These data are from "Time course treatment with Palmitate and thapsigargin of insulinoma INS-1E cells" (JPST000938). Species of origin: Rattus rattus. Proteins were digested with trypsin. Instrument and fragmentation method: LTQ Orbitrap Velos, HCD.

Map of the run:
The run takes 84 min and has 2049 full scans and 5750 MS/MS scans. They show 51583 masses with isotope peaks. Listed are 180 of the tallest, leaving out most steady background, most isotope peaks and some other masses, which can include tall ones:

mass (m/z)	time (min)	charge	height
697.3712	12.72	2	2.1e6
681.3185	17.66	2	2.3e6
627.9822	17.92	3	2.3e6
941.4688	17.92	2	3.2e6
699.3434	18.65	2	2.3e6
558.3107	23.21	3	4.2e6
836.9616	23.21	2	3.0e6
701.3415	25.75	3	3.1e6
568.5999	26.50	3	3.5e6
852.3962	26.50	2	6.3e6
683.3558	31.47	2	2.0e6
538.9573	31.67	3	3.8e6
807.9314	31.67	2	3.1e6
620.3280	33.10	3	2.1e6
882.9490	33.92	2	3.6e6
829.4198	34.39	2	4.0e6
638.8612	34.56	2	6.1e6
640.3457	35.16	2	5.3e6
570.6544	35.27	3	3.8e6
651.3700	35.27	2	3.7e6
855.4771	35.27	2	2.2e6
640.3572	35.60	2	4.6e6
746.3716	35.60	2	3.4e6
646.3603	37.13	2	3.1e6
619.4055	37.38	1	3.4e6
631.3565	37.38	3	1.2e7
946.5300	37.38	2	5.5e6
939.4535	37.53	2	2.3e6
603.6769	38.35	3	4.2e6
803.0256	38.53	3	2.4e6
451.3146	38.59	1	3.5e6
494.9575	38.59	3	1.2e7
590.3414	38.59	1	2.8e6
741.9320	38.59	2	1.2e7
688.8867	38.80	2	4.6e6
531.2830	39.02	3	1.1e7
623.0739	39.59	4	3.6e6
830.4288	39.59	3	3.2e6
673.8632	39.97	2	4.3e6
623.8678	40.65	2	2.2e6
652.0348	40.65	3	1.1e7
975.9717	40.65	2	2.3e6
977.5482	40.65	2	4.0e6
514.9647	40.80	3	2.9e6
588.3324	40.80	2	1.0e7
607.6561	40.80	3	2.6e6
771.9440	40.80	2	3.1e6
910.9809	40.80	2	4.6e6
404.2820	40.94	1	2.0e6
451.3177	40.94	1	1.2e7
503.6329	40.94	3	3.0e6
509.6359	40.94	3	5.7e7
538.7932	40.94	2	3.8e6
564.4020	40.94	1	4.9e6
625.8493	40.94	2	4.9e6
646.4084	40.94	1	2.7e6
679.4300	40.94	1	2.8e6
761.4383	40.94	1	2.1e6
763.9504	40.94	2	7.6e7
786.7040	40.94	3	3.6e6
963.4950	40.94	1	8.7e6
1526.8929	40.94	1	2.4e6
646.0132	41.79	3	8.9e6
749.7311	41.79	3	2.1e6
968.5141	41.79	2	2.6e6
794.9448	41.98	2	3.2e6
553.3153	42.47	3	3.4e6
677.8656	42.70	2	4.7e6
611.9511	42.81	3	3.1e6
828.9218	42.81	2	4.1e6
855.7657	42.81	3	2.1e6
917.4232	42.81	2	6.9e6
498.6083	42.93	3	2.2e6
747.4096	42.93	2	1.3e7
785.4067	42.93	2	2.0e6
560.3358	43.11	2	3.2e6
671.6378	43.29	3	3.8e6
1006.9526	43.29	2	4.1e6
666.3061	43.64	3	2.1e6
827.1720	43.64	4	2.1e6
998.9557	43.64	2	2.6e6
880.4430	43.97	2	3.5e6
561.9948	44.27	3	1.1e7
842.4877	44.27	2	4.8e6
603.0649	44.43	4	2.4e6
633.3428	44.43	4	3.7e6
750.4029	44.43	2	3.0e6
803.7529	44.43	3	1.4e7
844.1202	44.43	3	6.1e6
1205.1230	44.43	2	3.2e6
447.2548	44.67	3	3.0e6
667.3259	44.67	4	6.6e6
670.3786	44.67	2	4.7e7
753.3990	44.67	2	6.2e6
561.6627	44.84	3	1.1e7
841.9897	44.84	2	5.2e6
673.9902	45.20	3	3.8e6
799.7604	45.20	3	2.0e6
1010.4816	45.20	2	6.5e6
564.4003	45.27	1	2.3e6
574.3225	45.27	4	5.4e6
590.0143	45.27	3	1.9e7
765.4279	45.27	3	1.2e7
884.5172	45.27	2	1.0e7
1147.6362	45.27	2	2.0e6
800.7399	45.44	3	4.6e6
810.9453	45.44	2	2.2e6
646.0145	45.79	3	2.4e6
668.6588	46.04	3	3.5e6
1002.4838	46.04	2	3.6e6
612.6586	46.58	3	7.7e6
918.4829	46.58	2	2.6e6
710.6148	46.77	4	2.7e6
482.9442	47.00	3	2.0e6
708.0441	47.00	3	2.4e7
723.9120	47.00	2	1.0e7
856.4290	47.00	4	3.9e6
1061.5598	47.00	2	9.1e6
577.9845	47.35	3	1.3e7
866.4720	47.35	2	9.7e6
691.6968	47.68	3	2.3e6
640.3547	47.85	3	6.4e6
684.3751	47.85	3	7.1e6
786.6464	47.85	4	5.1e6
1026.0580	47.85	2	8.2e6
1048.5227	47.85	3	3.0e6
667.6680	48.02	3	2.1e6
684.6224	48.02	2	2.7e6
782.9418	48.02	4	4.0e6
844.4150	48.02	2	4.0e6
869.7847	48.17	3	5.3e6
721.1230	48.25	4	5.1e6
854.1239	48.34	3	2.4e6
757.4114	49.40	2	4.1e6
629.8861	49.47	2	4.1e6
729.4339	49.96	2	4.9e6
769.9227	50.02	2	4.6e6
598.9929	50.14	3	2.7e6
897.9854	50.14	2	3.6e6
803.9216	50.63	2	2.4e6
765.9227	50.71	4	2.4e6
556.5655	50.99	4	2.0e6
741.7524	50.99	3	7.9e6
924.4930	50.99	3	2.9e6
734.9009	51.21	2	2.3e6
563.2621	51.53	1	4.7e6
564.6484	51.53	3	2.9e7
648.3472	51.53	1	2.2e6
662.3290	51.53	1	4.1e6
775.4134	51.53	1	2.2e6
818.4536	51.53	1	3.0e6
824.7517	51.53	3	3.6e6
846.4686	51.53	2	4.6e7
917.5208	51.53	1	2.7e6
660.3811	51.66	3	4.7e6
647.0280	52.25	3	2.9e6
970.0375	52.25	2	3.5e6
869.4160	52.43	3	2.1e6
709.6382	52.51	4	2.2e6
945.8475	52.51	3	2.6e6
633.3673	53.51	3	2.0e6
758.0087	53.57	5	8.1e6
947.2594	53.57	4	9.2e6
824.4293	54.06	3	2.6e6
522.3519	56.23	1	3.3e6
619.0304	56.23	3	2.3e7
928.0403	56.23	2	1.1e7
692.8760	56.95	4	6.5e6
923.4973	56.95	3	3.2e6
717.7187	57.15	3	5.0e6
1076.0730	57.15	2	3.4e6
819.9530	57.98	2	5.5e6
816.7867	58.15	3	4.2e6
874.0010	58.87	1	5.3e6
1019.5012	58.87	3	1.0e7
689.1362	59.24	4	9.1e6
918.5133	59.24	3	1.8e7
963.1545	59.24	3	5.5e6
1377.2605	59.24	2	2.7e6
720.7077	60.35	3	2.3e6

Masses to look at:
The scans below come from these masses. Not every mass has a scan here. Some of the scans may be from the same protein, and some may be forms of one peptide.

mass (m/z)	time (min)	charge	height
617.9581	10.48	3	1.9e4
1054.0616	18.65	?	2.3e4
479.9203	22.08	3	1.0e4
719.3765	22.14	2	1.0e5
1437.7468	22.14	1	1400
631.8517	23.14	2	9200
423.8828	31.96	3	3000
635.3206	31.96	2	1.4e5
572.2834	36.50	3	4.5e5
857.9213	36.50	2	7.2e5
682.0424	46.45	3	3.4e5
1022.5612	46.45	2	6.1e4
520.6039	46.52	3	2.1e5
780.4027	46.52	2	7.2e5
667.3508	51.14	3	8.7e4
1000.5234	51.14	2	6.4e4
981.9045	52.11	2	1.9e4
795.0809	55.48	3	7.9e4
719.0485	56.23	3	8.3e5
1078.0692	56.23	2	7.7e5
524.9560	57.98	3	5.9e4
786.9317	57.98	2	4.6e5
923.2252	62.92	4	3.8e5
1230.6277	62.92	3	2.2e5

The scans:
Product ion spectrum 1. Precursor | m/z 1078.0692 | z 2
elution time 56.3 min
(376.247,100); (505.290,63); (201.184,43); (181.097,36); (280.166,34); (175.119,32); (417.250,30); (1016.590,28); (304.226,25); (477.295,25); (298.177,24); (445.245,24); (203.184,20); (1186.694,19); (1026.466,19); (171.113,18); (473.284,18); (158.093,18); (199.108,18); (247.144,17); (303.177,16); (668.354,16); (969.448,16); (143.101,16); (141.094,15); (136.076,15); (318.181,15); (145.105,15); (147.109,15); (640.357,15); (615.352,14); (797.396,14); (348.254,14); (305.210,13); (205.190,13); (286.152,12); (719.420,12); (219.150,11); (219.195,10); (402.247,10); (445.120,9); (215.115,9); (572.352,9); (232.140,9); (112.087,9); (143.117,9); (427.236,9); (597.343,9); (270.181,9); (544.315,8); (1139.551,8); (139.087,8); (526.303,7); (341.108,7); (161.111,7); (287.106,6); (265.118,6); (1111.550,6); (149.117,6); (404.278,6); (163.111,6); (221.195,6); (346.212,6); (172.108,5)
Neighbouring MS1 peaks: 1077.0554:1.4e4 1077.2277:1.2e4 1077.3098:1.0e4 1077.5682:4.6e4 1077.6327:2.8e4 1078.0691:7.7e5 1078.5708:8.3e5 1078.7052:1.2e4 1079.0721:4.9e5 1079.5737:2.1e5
Best hit: [iTRAQ8plex]-AEYEGDGIPTVFVAVAGR - high
From: Bifunctional phosphoribosylaminoimidazole carboxylase/phosphoribosylaminoimidazole succinocarboxamide synthetase (Paics, P51583, Rattus norvegicus)
Peak annotations: 175.119 is y1, 232.140 is y2, 303.177 is y3, 402.247 is y4, 473.284 is y5, 572.352 is y6, 719.420 is y7, 1016.590 is y10, 1186.694 is y12, 376.247 is b1, 505.290 is b2, 668.354 is b3, 797.396 is b4, 969.448 is b6, 1026.466 is b7, 1139.551 is b8, 158.093 is y1-NH3, 215.115 is y2-NH3, 286.152 is y3-NH3, 348.254 is a1, 477.295 is a2, 640.357 is a3, 1111.550 is a8, 143.117 is internal-GI-CO, 171.113 is internal-GI, 181.097 is internal-PT-H2O, 199.108 is internal-PT, 219.150 is internal-VF-CO, 247.144 is internal-VF, 270.181 is internal-VAV, 280.166 is internal-PTV-H2O, 298.177 is internal-PTV, 318.181 is internal-FVA, 346.212 is internal-VFV, 417.250 is internal-VFVA, 445.245 is internal-PTVF, 544.315 is internal-PTVFV, 615.352 is internal-PTVFVA, 112.087 is imm R-NH3, 136.076 is imm Y, 305.210 is intact tag

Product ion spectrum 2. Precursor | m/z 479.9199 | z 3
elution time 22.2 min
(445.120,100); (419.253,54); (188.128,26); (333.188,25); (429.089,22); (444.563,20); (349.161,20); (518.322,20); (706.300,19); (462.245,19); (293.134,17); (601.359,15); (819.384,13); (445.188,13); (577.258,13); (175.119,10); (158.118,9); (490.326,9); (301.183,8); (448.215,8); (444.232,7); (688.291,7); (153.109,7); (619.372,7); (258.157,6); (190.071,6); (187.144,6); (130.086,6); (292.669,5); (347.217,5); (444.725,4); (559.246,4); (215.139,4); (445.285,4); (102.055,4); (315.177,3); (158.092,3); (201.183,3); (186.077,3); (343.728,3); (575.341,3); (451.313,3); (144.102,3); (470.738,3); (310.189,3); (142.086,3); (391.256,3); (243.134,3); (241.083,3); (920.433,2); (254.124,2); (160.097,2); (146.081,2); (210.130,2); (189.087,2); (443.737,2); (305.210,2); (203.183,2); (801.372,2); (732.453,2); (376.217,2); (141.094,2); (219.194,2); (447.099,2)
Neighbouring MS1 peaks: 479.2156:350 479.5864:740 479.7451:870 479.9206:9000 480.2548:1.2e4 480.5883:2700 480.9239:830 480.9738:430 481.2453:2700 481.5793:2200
Best hit: [iTRAQ8plex]-NVTLEEDGTR - high
From: Neuralized-like protein 4 (Neurl4, D4A198, Rattus norvegicus)
Peak annotations: 175.119 is y1, 333.188 is y3, 448.215 is y4, 577.258 is y5, 706.300 is y6, 819.384 is y7, 920.433 is y8, 419.253 is b1, 518.322 is b2, 619.372 is b3, 732.453 is b4, 158.092 is y1-NH3, 258.157 is y2-H2O, 315.177 is y3-H2O, 559.246 is y5-H2O, 688.291 is y6-H2O, 801.372 is y7-H2O, 601.359 is b3-H2O, 490.326 is a2, 102.055 is imm E, 305.210 is intact tag

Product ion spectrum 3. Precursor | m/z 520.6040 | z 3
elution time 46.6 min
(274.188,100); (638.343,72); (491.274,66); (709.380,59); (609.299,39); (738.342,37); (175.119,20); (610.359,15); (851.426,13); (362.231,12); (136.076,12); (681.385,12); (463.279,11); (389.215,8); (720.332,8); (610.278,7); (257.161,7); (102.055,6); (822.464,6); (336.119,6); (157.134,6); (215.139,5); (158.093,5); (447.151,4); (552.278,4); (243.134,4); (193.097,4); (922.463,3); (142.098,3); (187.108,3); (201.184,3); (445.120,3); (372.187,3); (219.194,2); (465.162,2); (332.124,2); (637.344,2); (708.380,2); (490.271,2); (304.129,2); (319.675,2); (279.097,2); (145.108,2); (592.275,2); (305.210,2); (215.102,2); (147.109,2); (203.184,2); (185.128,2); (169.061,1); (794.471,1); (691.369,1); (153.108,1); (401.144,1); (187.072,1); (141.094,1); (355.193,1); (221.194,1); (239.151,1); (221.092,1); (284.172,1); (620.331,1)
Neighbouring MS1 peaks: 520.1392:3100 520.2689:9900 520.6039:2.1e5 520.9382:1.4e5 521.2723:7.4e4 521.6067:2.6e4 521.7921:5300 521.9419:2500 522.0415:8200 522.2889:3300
Best hit: [iTRAQ8plex]-GEFAIEGYDVR - high
From: Src kinase-associated phosphoprotein 2 (Skap2, Q920G0, Rattus norvegicus)
Peak annotations: 175.119 is y1, 274.188 is y2, 389.215 is y3, 552.278 is y4, 609.299 is y5, 738.342 is y6, 851.426 is y7, 922.463 is y8, 362.231 is b1, 491.274 is b2, 638.343 is b3, 709.380 is b4, 822.464 is b5, 158.093 is y1-NH3, 257.161 is y2-NH3, 372.187 is y3-NH3, 592.275 is y5-NH3, 720.332 is y6-H2O, 620.331 is b3-H2O, 691.369 is b4-H2O, 463.279 is a2, 681.385 is a4, 794.471 is a5, 157.134 is internal-AI-CO, 169.061 is internal-EG-H2O, 185.128 is internal-AI, 187.072 is internal-EG, 187.108 is internal-DV-CO, 193.097 is internal-GY-CO, 215.102 is internal-DV, 215.139 is internal-IE-CO, 221.092 is internal-GY, 243.134 is internal-IE, 279.097 is internal-YD, 336.119 is internal-GYD, 465.162 is internal-EGYD, 102.055 is imm E, 136.076 is imm Y, 305.210 is intact tag

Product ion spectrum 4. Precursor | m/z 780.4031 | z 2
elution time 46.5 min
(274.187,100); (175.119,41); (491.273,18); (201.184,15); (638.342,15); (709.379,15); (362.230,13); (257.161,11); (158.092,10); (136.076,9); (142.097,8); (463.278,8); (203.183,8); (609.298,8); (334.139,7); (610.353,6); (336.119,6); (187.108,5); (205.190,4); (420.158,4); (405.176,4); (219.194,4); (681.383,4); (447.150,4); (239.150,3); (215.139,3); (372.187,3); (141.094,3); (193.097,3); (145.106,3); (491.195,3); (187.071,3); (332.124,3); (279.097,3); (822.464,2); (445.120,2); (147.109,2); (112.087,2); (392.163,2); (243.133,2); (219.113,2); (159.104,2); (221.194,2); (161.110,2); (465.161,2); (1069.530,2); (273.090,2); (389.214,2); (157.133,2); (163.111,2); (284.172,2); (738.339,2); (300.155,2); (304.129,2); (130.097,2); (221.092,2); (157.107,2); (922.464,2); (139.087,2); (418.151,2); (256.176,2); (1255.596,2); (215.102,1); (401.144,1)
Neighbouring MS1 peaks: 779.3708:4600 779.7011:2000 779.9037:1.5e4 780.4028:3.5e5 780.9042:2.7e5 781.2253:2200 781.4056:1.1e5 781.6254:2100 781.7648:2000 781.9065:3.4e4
Same neutral mass as scan 3, at another charge and at about the same time. The peaks in common include that scan's b4, b5, y1, y2, y3, y5, y6 and y8.
Best hit: [iTRAQ8plex]-GEFAIEGYDVR - high
From: Src kinase-associated phosphoprotein 2 (Skap2, Q920G0, Rattus norvegicus)
Peak annotations: 175.119 is y1, 274.187 is y2, 389.214 is y3, 609.298 is y5, 738.339 is y6, 922.464 is y8, 1069.530 is y9, 362.230 is b1, 491.273 is b2, 638.342 is b3, 709.379 is b4, 822.464 is b5, 157.107 is y1-H2O, 158.092 is y1-NH3, 256.176 is y2-H2O, 257.161 is y2-NH3, 372.187 is y3-NH3, 463.278 is a2, 610.353 is a3, 681.383 is a4, 187.071 is internal-EG, 187.108 is internal-DV-CO, 193.097 is internal-GY-CO, 215.102 is internal-DV, 215.139 is internal-IE-CO, 219.113 is internal-FA, 221.092 is internal-GY, 243.133 is internal-IE, 279.097 is internal-YD, 300.155 is internal-IEG, 336.119 is internal-GYD, 465.161 is internal-EGYD, 112.087 is imm R-NH3, 136.076 is imm Y

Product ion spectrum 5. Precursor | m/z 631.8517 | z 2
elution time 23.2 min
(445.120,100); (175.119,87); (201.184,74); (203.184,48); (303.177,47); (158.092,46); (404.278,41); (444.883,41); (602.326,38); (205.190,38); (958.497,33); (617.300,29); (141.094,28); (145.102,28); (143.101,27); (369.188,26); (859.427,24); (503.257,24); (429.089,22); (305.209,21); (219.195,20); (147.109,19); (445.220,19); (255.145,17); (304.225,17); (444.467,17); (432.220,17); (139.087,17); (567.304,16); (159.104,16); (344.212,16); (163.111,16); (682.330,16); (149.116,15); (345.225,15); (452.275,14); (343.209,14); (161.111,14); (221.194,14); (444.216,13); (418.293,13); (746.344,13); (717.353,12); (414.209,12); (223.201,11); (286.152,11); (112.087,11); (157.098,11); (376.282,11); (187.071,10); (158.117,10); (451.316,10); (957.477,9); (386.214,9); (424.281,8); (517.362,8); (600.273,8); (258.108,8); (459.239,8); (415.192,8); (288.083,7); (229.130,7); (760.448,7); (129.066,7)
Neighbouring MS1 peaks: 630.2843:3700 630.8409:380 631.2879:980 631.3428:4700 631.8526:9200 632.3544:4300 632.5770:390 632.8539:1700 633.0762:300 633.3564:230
Best hit: [iTRAQ8plex]-VLENAEGAR - high
From: Stress-70 protein, mitochondrial (Hspa9, P48721, Rattus norvegicus)
Peak annotations: 175.119 is y1, 303.177 is y3, 432.220 is y4, 503.257 is y5, 617.300 is y6, 746.344 is y7, 859.427 is y8, 404.278 is b1, 517.362 is b2, 760.448 is b4, 158.092 is y1-NH3, 229.130 is y2-NH3, 286.152 is y3-NH3, 414.209 is y4-H2O, 415.192 is y4-NH3, 600.273 is y6-NH3, 376.282 is a1, 258.108 is internal-AEG, 112.087 is imm R-NH3, 305.209 is intact tag

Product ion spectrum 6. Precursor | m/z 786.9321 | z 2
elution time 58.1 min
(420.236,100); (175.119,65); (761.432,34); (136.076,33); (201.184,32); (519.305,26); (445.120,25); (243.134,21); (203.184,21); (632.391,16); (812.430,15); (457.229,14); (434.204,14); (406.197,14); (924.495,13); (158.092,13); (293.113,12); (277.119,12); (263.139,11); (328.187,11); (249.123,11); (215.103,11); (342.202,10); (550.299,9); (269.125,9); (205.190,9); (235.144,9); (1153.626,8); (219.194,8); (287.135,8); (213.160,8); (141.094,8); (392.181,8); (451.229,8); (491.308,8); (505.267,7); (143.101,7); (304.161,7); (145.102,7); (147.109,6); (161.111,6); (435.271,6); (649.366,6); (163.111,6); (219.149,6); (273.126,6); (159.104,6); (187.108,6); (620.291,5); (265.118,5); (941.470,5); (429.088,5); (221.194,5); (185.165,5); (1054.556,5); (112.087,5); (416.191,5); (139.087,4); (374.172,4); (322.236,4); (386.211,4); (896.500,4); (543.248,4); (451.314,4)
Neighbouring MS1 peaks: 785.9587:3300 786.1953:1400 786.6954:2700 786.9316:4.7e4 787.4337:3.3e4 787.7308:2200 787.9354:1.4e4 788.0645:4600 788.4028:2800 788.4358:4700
Best hit: [iTRAQ8plex]-DVLEYVVFER - high
From: Large ribosomal subunit protein mL45 (Mrpl45, A0A8I5ZTB9, Rattus norvegicus)
Peak annotations: 175.119 is y1, 304.161 is y2, 451.229 is y3, 550.299 is y4, 649.366 is y5, 812.430 is y6, 941.470 is y7, 1054.556 is y8, 1153.626 is y9, 420.236 is b1, 519.305 is b2, 632.391 is b3, 761.432 is b4, 924.495 is b5, 158.092 is y1-NH3, 287.135 is y2-NH3, 434.204 is y3-NH3, 491.308 is a2, 896.500 is a5, 185.165 is internal-VL-CO, 213.160 is internal-VL, 235.144 is internal-YV-CO, 243.134 is internal-LE, 249.123 is internal-FE-CO, 263.139 is internal-YV, 265.118 is internal-EY-CO, 277.119 is internal-FE, 293.113 is internal-EY, 342.202 is internal-VLE, 374.172 is internal-EYV-H2O, 392.181 is internal-EYV, 406.197 is internal-LEY, 505.267 is internal-VLEY, 112.087 is imm R-NH3, 136.076 is imm Y

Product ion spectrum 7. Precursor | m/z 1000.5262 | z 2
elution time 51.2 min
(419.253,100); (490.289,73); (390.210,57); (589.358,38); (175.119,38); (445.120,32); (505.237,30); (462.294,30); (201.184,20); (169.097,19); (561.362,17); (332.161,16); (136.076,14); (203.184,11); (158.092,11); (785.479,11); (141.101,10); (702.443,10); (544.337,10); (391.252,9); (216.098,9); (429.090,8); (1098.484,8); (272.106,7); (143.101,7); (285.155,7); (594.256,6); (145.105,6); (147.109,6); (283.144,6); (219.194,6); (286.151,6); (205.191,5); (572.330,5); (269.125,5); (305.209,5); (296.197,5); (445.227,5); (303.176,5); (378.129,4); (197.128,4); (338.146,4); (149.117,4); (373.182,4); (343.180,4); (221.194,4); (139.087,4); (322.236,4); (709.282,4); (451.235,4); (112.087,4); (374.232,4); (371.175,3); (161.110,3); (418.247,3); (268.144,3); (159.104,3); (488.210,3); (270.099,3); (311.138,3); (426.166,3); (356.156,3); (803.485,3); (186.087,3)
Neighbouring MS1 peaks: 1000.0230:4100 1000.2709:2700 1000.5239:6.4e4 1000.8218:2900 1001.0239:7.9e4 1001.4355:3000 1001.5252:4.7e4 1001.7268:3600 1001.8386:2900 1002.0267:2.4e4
Best hit: [iTRAQ8plex]-NAVITVPAYFN[Deamidated]DSQR - fairly high
From: Stress-70 protein, mitochondrial (Hspa9, P48721, Rattus norvegicus) (or a close relative)
Peak annotations: 175.119 is y1, 303.176 is y2, 390.210 is y3, 505.237 is y4, 1098.484 is y9, 419.253 is b1, 490.289 is b2, 589.358 is b3, 702.443 is b4, 803.485 is b5, 158.092 is y1-NH3, 286.151 is y2-NH3, 373.182 is y3-NH3, 488.210 is y4-NH3, 572.330 is b3-NH3, 785.479 is b5-H2O, 391.252 is a1, 462.294 is a2, 561.362 is a3, 141.101 is internal-PA-CO, 169.097 is internal-PA, 197.128 is internal-VP, 216.098 is internal-SQ, 283.144 is internal-YF-CO, 311.138 is internal-YF, 332.161 is internal-PAY, 378.129 is internal-FN[Deamidated]D, 426.166 is internal-YFN[Deamidated], 594.256 is internal-PAYFN[Deamidated], 709.282 is internal-PAYFN[Deamidated]D, 112.087 is imm R-NH3, 136.076 is imm Y, 305.209 is intact tag

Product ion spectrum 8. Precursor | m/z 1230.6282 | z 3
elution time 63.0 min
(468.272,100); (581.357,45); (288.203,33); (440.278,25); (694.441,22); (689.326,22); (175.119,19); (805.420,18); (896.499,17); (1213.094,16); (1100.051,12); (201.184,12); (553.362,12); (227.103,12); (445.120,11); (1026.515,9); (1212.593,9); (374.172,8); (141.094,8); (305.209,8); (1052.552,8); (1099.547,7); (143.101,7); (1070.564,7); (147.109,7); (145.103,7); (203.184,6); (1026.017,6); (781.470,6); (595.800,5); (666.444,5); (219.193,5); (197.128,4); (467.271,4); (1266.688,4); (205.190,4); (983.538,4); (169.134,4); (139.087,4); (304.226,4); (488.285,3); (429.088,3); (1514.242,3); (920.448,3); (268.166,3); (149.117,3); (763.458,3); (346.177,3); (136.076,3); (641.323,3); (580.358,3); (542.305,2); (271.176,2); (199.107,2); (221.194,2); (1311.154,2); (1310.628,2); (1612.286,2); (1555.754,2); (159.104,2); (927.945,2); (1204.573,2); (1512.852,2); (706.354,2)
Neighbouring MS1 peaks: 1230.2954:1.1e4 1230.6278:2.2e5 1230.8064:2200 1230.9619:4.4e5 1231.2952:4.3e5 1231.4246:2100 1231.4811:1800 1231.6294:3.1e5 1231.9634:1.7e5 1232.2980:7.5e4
Best hit: [iTRAQ8plex]-YILSDSSPVPEFPVAYLTSENRDVW[Dioxidation]AELR - fairly high
From: Carnitine O-palmitoyltransferase 2, mitochondrial (Cpt2, P18886, Rattus norvegicus)
Peak annotations: 175.119 is y1, 288.203 is y2, 488.285 is y4, 706.354 is y5, 805.420 is y6, 920.448 is y7, 595.800 is y9 2+, 927.945 is y15 2+, 1026.017 is y17 2+, 1099.547 is y18 2+, 1212.593 is y20 2+, 1310.628 is y22 2+, 468.272 is b1, 581.357 is b2, 694.441 is b3, 781.470 is b4, 896.499 is b5, 983.538 is b6, 1070.564 is b7, 1266.688 is b9, 271.176 is y2-NH3, 689.326 is y5-NH3, 763.458 is b4-H2O, 1052.552 is b7-H2O, 440.278 is a1, 553.362 is a2, 666.444 is a3, 169.134 is internal-PV-CO, 197.128 is internal-PV, 199.107 is internal-PE-CO, 227.103 is internal-PE, 268.166 is internal-PVA, 374.172 is internal-PEF, 641.323 is internal-PEFPVA, 136.076 is imm Y, 305.209 is intact tag, 1026.515 is y17 2+ iso1, 1100.051 is y18 2+ iso1, 1213.094 is y20 2+ iso1

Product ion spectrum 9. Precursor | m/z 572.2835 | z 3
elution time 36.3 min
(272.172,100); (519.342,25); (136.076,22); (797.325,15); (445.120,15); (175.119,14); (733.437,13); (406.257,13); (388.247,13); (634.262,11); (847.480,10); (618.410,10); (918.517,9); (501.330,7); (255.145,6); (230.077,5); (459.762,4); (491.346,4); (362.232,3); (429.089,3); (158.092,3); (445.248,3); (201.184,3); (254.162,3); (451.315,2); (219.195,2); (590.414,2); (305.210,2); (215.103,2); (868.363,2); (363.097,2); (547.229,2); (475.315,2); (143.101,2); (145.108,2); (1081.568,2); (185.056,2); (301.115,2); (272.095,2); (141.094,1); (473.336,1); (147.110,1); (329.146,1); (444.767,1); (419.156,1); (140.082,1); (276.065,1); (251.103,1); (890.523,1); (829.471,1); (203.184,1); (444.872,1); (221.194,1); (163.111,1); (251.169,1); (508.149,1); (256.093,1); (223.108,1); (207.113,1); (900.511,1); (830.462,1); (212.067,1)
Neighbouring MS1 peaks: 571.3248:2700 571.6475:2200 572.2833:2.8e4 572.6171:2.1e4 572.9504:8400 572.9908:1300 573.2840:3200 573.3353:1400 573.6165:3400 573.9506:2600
Best hit: [iTRAQ8plex]-TLVDNAYSC[Carbamidomethyl]DPR - high
From: DnaJ homolog subfamily C member 2 (Dnajc2, Q7TQ20, Rattus norvegicus)
Peak annotations: 175.119 is y1, 272.172 is y2, 547.229 is y4, 634.262 is y5, 797.325 is y6, 868.363 is y7, 406.257 is b1, 519.342 is b2, 618.410 is b3, 733.437 is b4, 847.480 is b5, 918.517 is b6, 1081.568 is b7, 158.092 is y1-NH3, 254.162 is y2-H2O, 255.145 is y2-NH3, 501.330 is b2-H2O, 829.471 is b5-H2O, 830.462 is b5-NH3, 900.511 is b6-H2O, 491.346 is a2, 590.414 is a3, 890.523 is a6, 215.103 is internal-VD, 223.108 is internal-YS-CO, 230.077 is internal-DN, 251.103 is internal-YS, 276.065 is internal-C[Carbamidomethyl]D, 301.115 is internal-DNA, 329.146 is internal-VDN, 363.097 is internal-SC[Carbamidomethyl]D, 136.076 is imm Y, 305.210 is intact tag

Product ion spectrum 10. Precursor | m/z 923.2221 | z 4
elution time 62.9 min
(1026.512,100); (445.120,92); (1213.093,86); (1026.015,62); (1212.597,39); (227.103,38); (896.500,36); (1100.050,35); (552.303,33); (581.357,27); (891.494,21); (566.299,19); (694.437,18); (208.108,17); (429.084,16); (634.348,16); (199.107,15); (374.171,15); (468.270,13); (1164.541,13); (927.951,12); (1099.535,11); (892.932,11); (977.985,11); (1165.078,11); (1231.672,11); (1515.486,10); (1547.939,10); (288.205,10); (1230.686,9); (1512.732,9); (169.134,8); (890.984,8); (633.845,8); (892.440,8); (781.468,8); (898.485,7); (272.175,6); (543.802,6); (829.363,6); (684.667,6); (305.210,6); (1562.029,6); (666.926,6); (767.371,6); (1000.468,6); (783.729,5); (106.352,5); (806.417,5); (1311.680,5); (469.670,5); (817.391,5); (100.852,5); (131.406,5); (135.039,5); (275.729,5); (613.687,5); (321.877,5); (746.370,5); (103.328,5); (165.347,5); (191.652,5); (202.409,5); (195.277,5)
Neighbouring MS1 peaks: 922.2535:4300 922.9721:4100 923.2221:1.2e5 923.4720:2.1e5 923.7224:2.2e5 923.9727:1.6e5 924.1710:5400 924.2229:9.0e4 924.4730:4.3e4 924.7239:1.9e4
Best hit: [iTRAQ8plex]-YILSDSSPVPEFPVAYLTSENRDVW[Dioxidation]AELR - very low
From: Carnitine O-palmitoyltransferase 2, mitochondrial (Cpt2, P18886, Rattus norvegicus), if the peptide is right
Peak annotations: 288.205 is y2, 892.440 is y14 2+, 927.951 is y15 2+, 1026.015 is y17 2+, 1099.535 is y18 2+, 1212.597 is y20 2+, 468.270 is b1, 581.357 is b2, 694.437 is b3, 781.468 is b4, 896.500 is b5, 374.171 is internal-PEF, 305.210 is intact tag, 892.932 is y14 2+ iso1, 1026.512 is y17 2+ iso1, 1213.093 is y20 2+ iso1

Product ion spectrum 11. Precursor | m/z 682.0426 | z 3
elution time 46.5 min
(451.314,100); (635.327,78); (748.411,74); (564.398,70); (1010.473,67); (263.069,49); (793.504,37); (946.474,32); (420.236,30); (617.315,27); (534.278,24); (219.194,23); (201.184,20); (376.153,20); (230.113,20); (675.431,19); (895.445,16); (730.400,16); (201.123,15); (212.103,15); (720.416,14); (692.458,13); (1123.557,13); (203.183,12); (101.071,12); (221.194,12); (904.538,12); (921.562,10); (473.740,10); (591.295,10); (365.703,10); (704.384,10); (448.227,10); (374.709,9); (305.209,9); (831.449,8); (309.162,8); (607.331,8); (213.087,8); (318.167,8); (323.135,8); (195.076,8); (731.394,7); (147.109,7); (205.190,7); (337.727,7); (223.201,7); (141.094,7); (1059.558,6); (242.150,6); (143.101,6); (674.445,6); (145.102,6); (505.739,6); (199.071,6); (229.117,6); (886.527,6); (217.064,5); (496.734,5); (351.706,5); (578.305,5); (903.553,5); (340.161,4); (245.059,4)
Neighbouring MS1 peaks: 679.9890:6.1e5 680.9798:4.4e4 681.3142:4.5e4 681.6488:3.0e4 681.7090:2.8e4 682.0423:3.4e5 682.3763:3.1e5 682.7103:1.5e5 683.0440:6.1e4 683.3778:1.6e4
Best hit: [iTRAQ8plex]-DNTIM[Oxidation]DLQTQLK[iTRAQ8plex] - high
From: ELKS/RAB6-interacting/CAST family member 1 (Erc1, A0A8I6GKZ4, Rattus norvegicus)
Peak annotations: 451.314 is y1, 564.398 is y2, 692.458 is y3, 793.504 is y4, 921.562 is y5, 420.236 is b1, 534.278 is b2, 635.327 is b3, 748.411 is b4, 895.445 is b5, 1010.473 is b6, 1123.557 is b7, 674.445 is y3-H2O, 675.431 is y3-NH3, 903.553 is y5-H2O, 904.538 is y5-NH3, 617.315 is b3-H2O, 730.400 is b4-H2O, 831.449 is b5-CH4SO, 946.474 is b6-CH4SO, 1059.558 is b7-CH4SO, 607.331 is a3, 720.416 is a4, 201.123 is internal-DL-CO, 212.103 is internal-QT-H2O, 229.117 is internal-DL, 230.113 is internal-QT, 242.150 is internal-LQ, 263.069 is internal-M[Oxidation]D, 376.153 is internal-IM[Oxidation]D, 101.071 is imm Q, 305.209 is intact tag, 731.394 is b4-H2O iso1

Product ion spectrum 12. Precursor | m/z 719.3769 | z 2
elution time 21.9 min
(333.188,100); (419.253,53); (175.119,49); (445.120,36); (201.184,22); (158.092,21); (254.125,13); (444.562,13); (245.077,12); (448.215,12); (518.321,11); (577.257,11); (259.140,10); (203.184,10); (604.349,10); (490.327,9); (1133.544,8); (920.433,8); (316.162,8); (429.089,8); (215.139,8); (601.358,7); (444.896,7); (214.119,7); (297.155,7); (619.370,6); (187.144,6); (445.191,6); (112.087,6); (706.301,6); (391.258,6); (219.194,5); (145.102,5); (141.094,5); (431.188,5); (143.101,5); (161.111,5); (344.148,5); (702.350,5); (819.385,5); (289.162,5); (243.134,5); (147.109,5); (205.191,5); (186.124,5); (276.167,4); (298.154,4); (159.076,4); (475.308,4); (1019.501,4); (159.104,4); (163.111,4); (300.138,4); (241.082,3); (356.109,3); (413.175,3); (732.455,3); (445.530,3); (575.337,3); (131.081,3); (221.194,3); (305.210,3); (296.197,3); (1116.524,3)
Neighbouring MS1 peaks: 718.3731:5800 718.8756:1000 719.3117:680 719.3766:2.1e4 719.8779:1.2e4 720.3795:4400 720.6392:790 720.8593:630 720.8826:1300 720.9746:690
Same neutral mass as scan 2, in a different charge state and at about the same time. The peaks in common include scan 2's b4, y1, y3, y4, y5, y6, y7 and y8.
Best hit: [iTRAQ8plex]-NVTLEEDGTR - high
From: Neuralized-like protein 4 (Neurl4, D4A198, Rattus norvegicus)
Peak annotations: 175.119 is y1, 276.167 is y2, 333.188 is y3, 448.215 is y4, 577.257 is y5, 706.301 is y6, 819.385 is y7, 920.433 is y8, 1019.501 is y9, 419.253 is b1, 518.321 is b2, 619.370 is b3, 732.455 is b4, 158.092 is y1-NH3, 259.140 is y2-NH3, 316.162 is y3-NH3, 431.188 is y4-NH3, 601.358 is b3-H2O, 391.258 is a1, 490.327 is a2, 131.081 is internal-GT-CO, 159.076 is internal-GT, 187.144 is internal-TL-CO, 215.139 is internal-TL, 243.134 is internal-LE, 245.077 is internal-ED, 112.087 is imm R-NH3, 305.210 is intact tag

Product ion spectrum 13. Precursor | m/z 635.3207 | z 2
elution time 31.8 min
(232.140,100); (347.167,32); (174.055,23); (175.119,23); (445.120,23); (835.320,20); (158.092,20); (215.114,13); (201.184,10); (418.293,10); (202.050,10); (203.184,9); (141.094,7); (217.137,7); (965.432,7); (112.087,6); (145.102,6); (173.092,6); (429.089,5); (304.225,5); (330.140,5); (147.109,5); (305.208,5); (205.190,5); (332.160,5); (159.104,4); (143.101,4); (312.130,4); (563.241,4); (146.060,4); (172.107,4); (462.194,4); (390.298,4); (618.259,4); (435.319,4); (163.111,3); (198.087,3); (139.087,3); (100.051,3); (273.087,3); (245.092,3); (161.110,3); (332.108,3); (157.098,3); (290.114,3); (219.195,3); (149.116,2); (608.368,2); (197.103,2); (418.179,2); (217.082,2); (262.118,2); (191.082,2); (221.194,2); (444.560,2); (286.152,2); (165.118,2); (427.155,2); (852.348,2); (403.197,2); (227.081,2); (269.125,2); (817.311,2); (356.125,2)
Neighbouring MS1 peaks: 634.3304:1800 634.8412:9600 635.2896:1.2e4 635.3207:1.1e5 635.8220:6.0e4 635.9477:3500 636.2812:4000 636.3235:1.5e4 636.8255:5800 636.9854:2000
Best hit: [iTRAQ8plex]-IW[Dioxidation]ATDDGR - fairly high
From: Pleckstrin homology domain interacting protein (Phip, F1M3B3, Rattus norvegicus)
Peak annotations: 175.119 is y1, 232.140 is y2, 347.167 is y3, 462.194 is y4, 563.241 is y5, 852.348 is y7, 418.293 is b1, 158.092 is y1-NH3, 215.114 is y2-NH3, 330.140 is y3-NH3, 835.320 is y7-NH3, 390.298 is a1, 608.368 is a2, 173.092 is internal-AT, 217.082 is internal-TD, 262.118 is internal-W[Dioxidation]A-CO, 290.114 is internal-W[Dioxidation]A, 332.108 is internal-TDD, 112.087 is imm R-NH3, 305.208 is intact tag

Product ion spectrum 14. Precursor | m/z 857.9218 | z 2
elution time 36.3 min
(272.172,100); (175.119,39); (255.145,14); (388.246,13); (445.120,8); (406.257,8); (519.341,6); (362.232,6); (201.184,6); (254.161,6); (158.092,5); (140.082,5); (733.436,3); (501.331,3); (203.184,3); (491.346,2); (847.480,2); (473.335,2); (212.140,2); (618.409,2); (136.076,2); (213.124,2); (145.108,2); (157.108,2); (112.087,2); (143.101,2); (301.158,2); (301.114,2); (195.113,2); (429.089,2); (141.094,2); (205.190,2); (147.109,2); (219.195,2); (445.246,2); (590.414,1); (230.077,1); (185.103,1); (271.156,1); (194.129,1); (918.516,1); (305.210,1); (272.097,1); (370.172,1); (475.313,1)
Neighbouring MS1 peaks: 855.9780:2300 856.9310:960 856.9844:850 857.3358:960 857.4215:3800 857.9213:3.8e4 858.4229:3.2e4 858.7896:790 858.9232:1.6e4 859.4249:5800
The same neutral mass as scan 9, at another charge and at about the same time. Recurring here: scan 9's b1, b2, b3, b4, b5, b6, y1 and y2.
Best hit: [iTRAQ8plex]-TLVDNAYSC[Carbamidomethyl]DPR - high
From: DnaJ homolog subfamily C member 2 (Dnajc2, Q7TQ20, Rattus norvegicus)
Peak annotations: 175.119 is y1, 272.172 is y2, 406.257 is b1, 519.341 is b2, 618.409 is b3, 733.436 is b4, 847.480 is b5, 918.516 is b6, 157.108 is y1-H2O, 158.092 is y1-NH3, 254.161 is y2-H2O, 255.145 is y2-NH3, 370.172 is y3-NH3, 501.331 is b2-H2O, 491.346 is a2, 590.414 is a3, 230.077 is internal-DN, 301.114 is internal-DNA, 112.087 is imm R-NH3, 136.076 is imm Y, 305.210 is intact tag

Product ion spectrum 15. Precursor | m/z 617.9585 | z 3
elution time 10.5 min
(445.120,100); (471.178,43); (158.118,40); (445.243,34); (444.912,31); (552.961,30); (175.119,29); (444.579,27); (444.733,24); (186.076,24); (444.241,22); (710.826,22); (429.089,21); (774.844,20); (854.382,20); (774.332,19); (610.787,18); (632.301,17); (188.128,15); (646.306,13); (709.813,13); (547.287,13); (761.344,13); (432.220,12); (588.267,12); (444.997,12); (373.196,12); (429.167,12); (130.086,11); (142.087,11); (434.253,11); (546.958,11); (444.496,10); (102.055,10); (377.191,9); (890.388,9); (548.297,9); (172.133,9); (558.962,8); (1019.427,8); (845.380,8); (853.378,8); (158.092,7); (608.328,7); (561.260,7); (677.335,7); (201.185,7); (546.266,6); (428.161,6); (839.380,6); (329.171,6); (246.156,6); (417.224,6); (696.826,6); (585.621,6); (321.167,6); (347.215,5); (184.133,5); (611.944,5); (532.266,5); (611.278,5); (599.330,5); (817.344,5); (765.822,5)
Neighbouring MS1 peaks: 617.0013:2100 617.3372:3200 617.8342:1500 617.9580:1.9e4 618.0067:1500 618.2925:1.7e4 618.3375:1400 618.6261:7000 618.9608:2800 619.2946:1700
Best hit: [iTRAQ8plex]-ENEREEEAEQER - high
From: Neurosecretory protein VGF (Vgf, P20156, Rattus norvegicus)
Peak annotations: 175.119 is y1, 432.220 is y3, 561.260 is y4, 632.301 is y5, 761.344 is y6, 890.388 is y7, 1019.427 is y8, 588.267 is y9 2+, 709.813 is y11 2+, 434.253 is b1, 548.297 is b2, 677.335 is b3, 417.224 is b4 2+, 546.266 is b6 2+, 610.787 is b7 2+, 646.306 is b8 2+, 710.826 is b9 2+, 839.380 is b11 2+, 158.092 is y1-NH3, 102.055 is imm E, 611.278 is b7 2+ iso1

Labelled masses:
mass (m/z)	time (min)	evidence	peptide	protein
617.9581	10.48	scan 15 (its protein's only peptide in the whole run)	[iTRAQ8plex]-ENEREEEAEQER	Vgf (rests on one peptide)
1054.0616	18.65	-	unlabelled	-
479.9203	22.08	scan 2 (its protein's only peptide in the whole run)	[iTRAQ8plex]-NVTLEEDGTR	Neurl4 (rests on one peptide)
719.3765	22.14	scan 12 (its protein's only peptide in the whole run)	[iTRAQ8plex]-NVTLEEDGTR	Neurl4 (rests on one peptide)
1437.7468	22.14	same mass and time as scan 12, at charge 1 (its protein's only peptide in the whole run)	[iTRAQ8plex]-NVTLEEDGTR	Neurl4 (rests on one peptide)
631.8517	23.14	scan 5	[iTRAQ8plex]-VLENAEGAR	Hspa9
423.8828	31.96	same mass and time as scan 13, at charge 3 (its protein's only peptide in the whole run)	[iTRAQ8plex]-IW[Dioxidation]ATDDGR	Phip (rests on one peptide)
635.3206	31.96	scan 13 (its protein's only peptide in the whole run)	[iTRAQ8plex]-IW[Dioxidation]ATDDGR	Phip (rests on one peptide)
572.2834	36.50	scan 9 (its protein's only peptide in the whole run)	[iTRAQ8plex]-TLVDNAYSC[Carbamidomethyl]DPR	Dnajc2 (rests on one peptide)
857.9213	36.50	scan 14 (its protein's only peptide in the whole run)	[iTRAQ8plex]-TLVDNAYSC[Carbamidomethyl]DPR	Dnajc2 (rests on one peptide)
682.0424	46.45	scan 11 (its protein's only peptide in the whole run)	[iTRAQ8plex]-DNTIM[Oxidation]DLQTQLK[iTRAQ8plex]	Erc1 (rests on one peptide)
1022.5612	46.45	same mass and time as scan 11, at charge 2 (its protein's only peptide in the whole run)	[iTRAQ8plex]-DNTIM[Oxidation]DLQTQLK[iTRAQ8plex]	Erc1 (rests on one peptide)
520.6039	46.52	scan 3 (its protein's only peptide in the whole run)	[iTRAQ8plex]-GEFAIEGYDVR	Skap2 (rests on one peptide)
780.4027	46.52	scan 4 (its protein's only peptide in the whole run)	[iTRAQ8plex]-GEFAIEGYDVR	Skap2 (rests on one peptide)
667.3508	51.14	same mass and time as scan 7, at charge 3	[iTRAQ8plex]-NAVITVPAYFN[Deamidated]DSQR	Hspa9 (or a close relative)
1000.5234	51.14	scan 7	[iTRAQ8plex]-NAVITVPAYFN[Deamidated]DSQR	Hspa9 (or a close relative)
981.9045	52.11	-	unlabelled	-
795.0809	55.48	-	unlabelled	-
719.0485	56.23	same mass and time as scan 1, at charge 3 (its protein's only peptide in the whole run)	[iTRAQ8plex]-AEYEGDGIPTVFVAVAGR	Paics (rests on one peptide)
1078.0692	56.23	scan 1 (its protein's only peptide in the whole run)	[iTRAQ8plex]-AEYEGDGIPTVFVAVAGR	Paics (rests on one peptide)
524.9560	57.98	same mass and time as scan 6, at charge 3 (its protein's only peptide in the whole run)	[iTRAQ8plex]-DVLEYVVFER	Mrpl45 (rests on one peptide)
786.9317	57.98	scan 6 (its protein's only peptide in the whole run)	[iTRAQ8plex]-DVLEYVVFER	Mrpl45 (rests on one peptide)
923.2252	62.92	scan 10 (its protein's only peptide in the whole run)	[iTRAQ8plex]-YILSDSSPVPEFPVAYLTSENRDVW[Dioxidation]AELR (only a guess)	Cpt2, if the peptide is right (rests on one peptide)
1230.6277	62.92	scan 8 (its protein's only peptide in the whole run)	[iTRAQ8plex]-YILSDSSPVPEFPVAYLTSENRDVW[Dioxidation]AELR	Cpt2 (rests on one peptide)

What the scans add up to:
- Scans 5 and 7: 2 peptides of Stress-70 protein, mitochondrial (Hspa9, P48721, Rattus norvegicus). These scans cover residues 77-85 and 188-202 of its 679 residues. 1 of the peptides could also come from a close relative.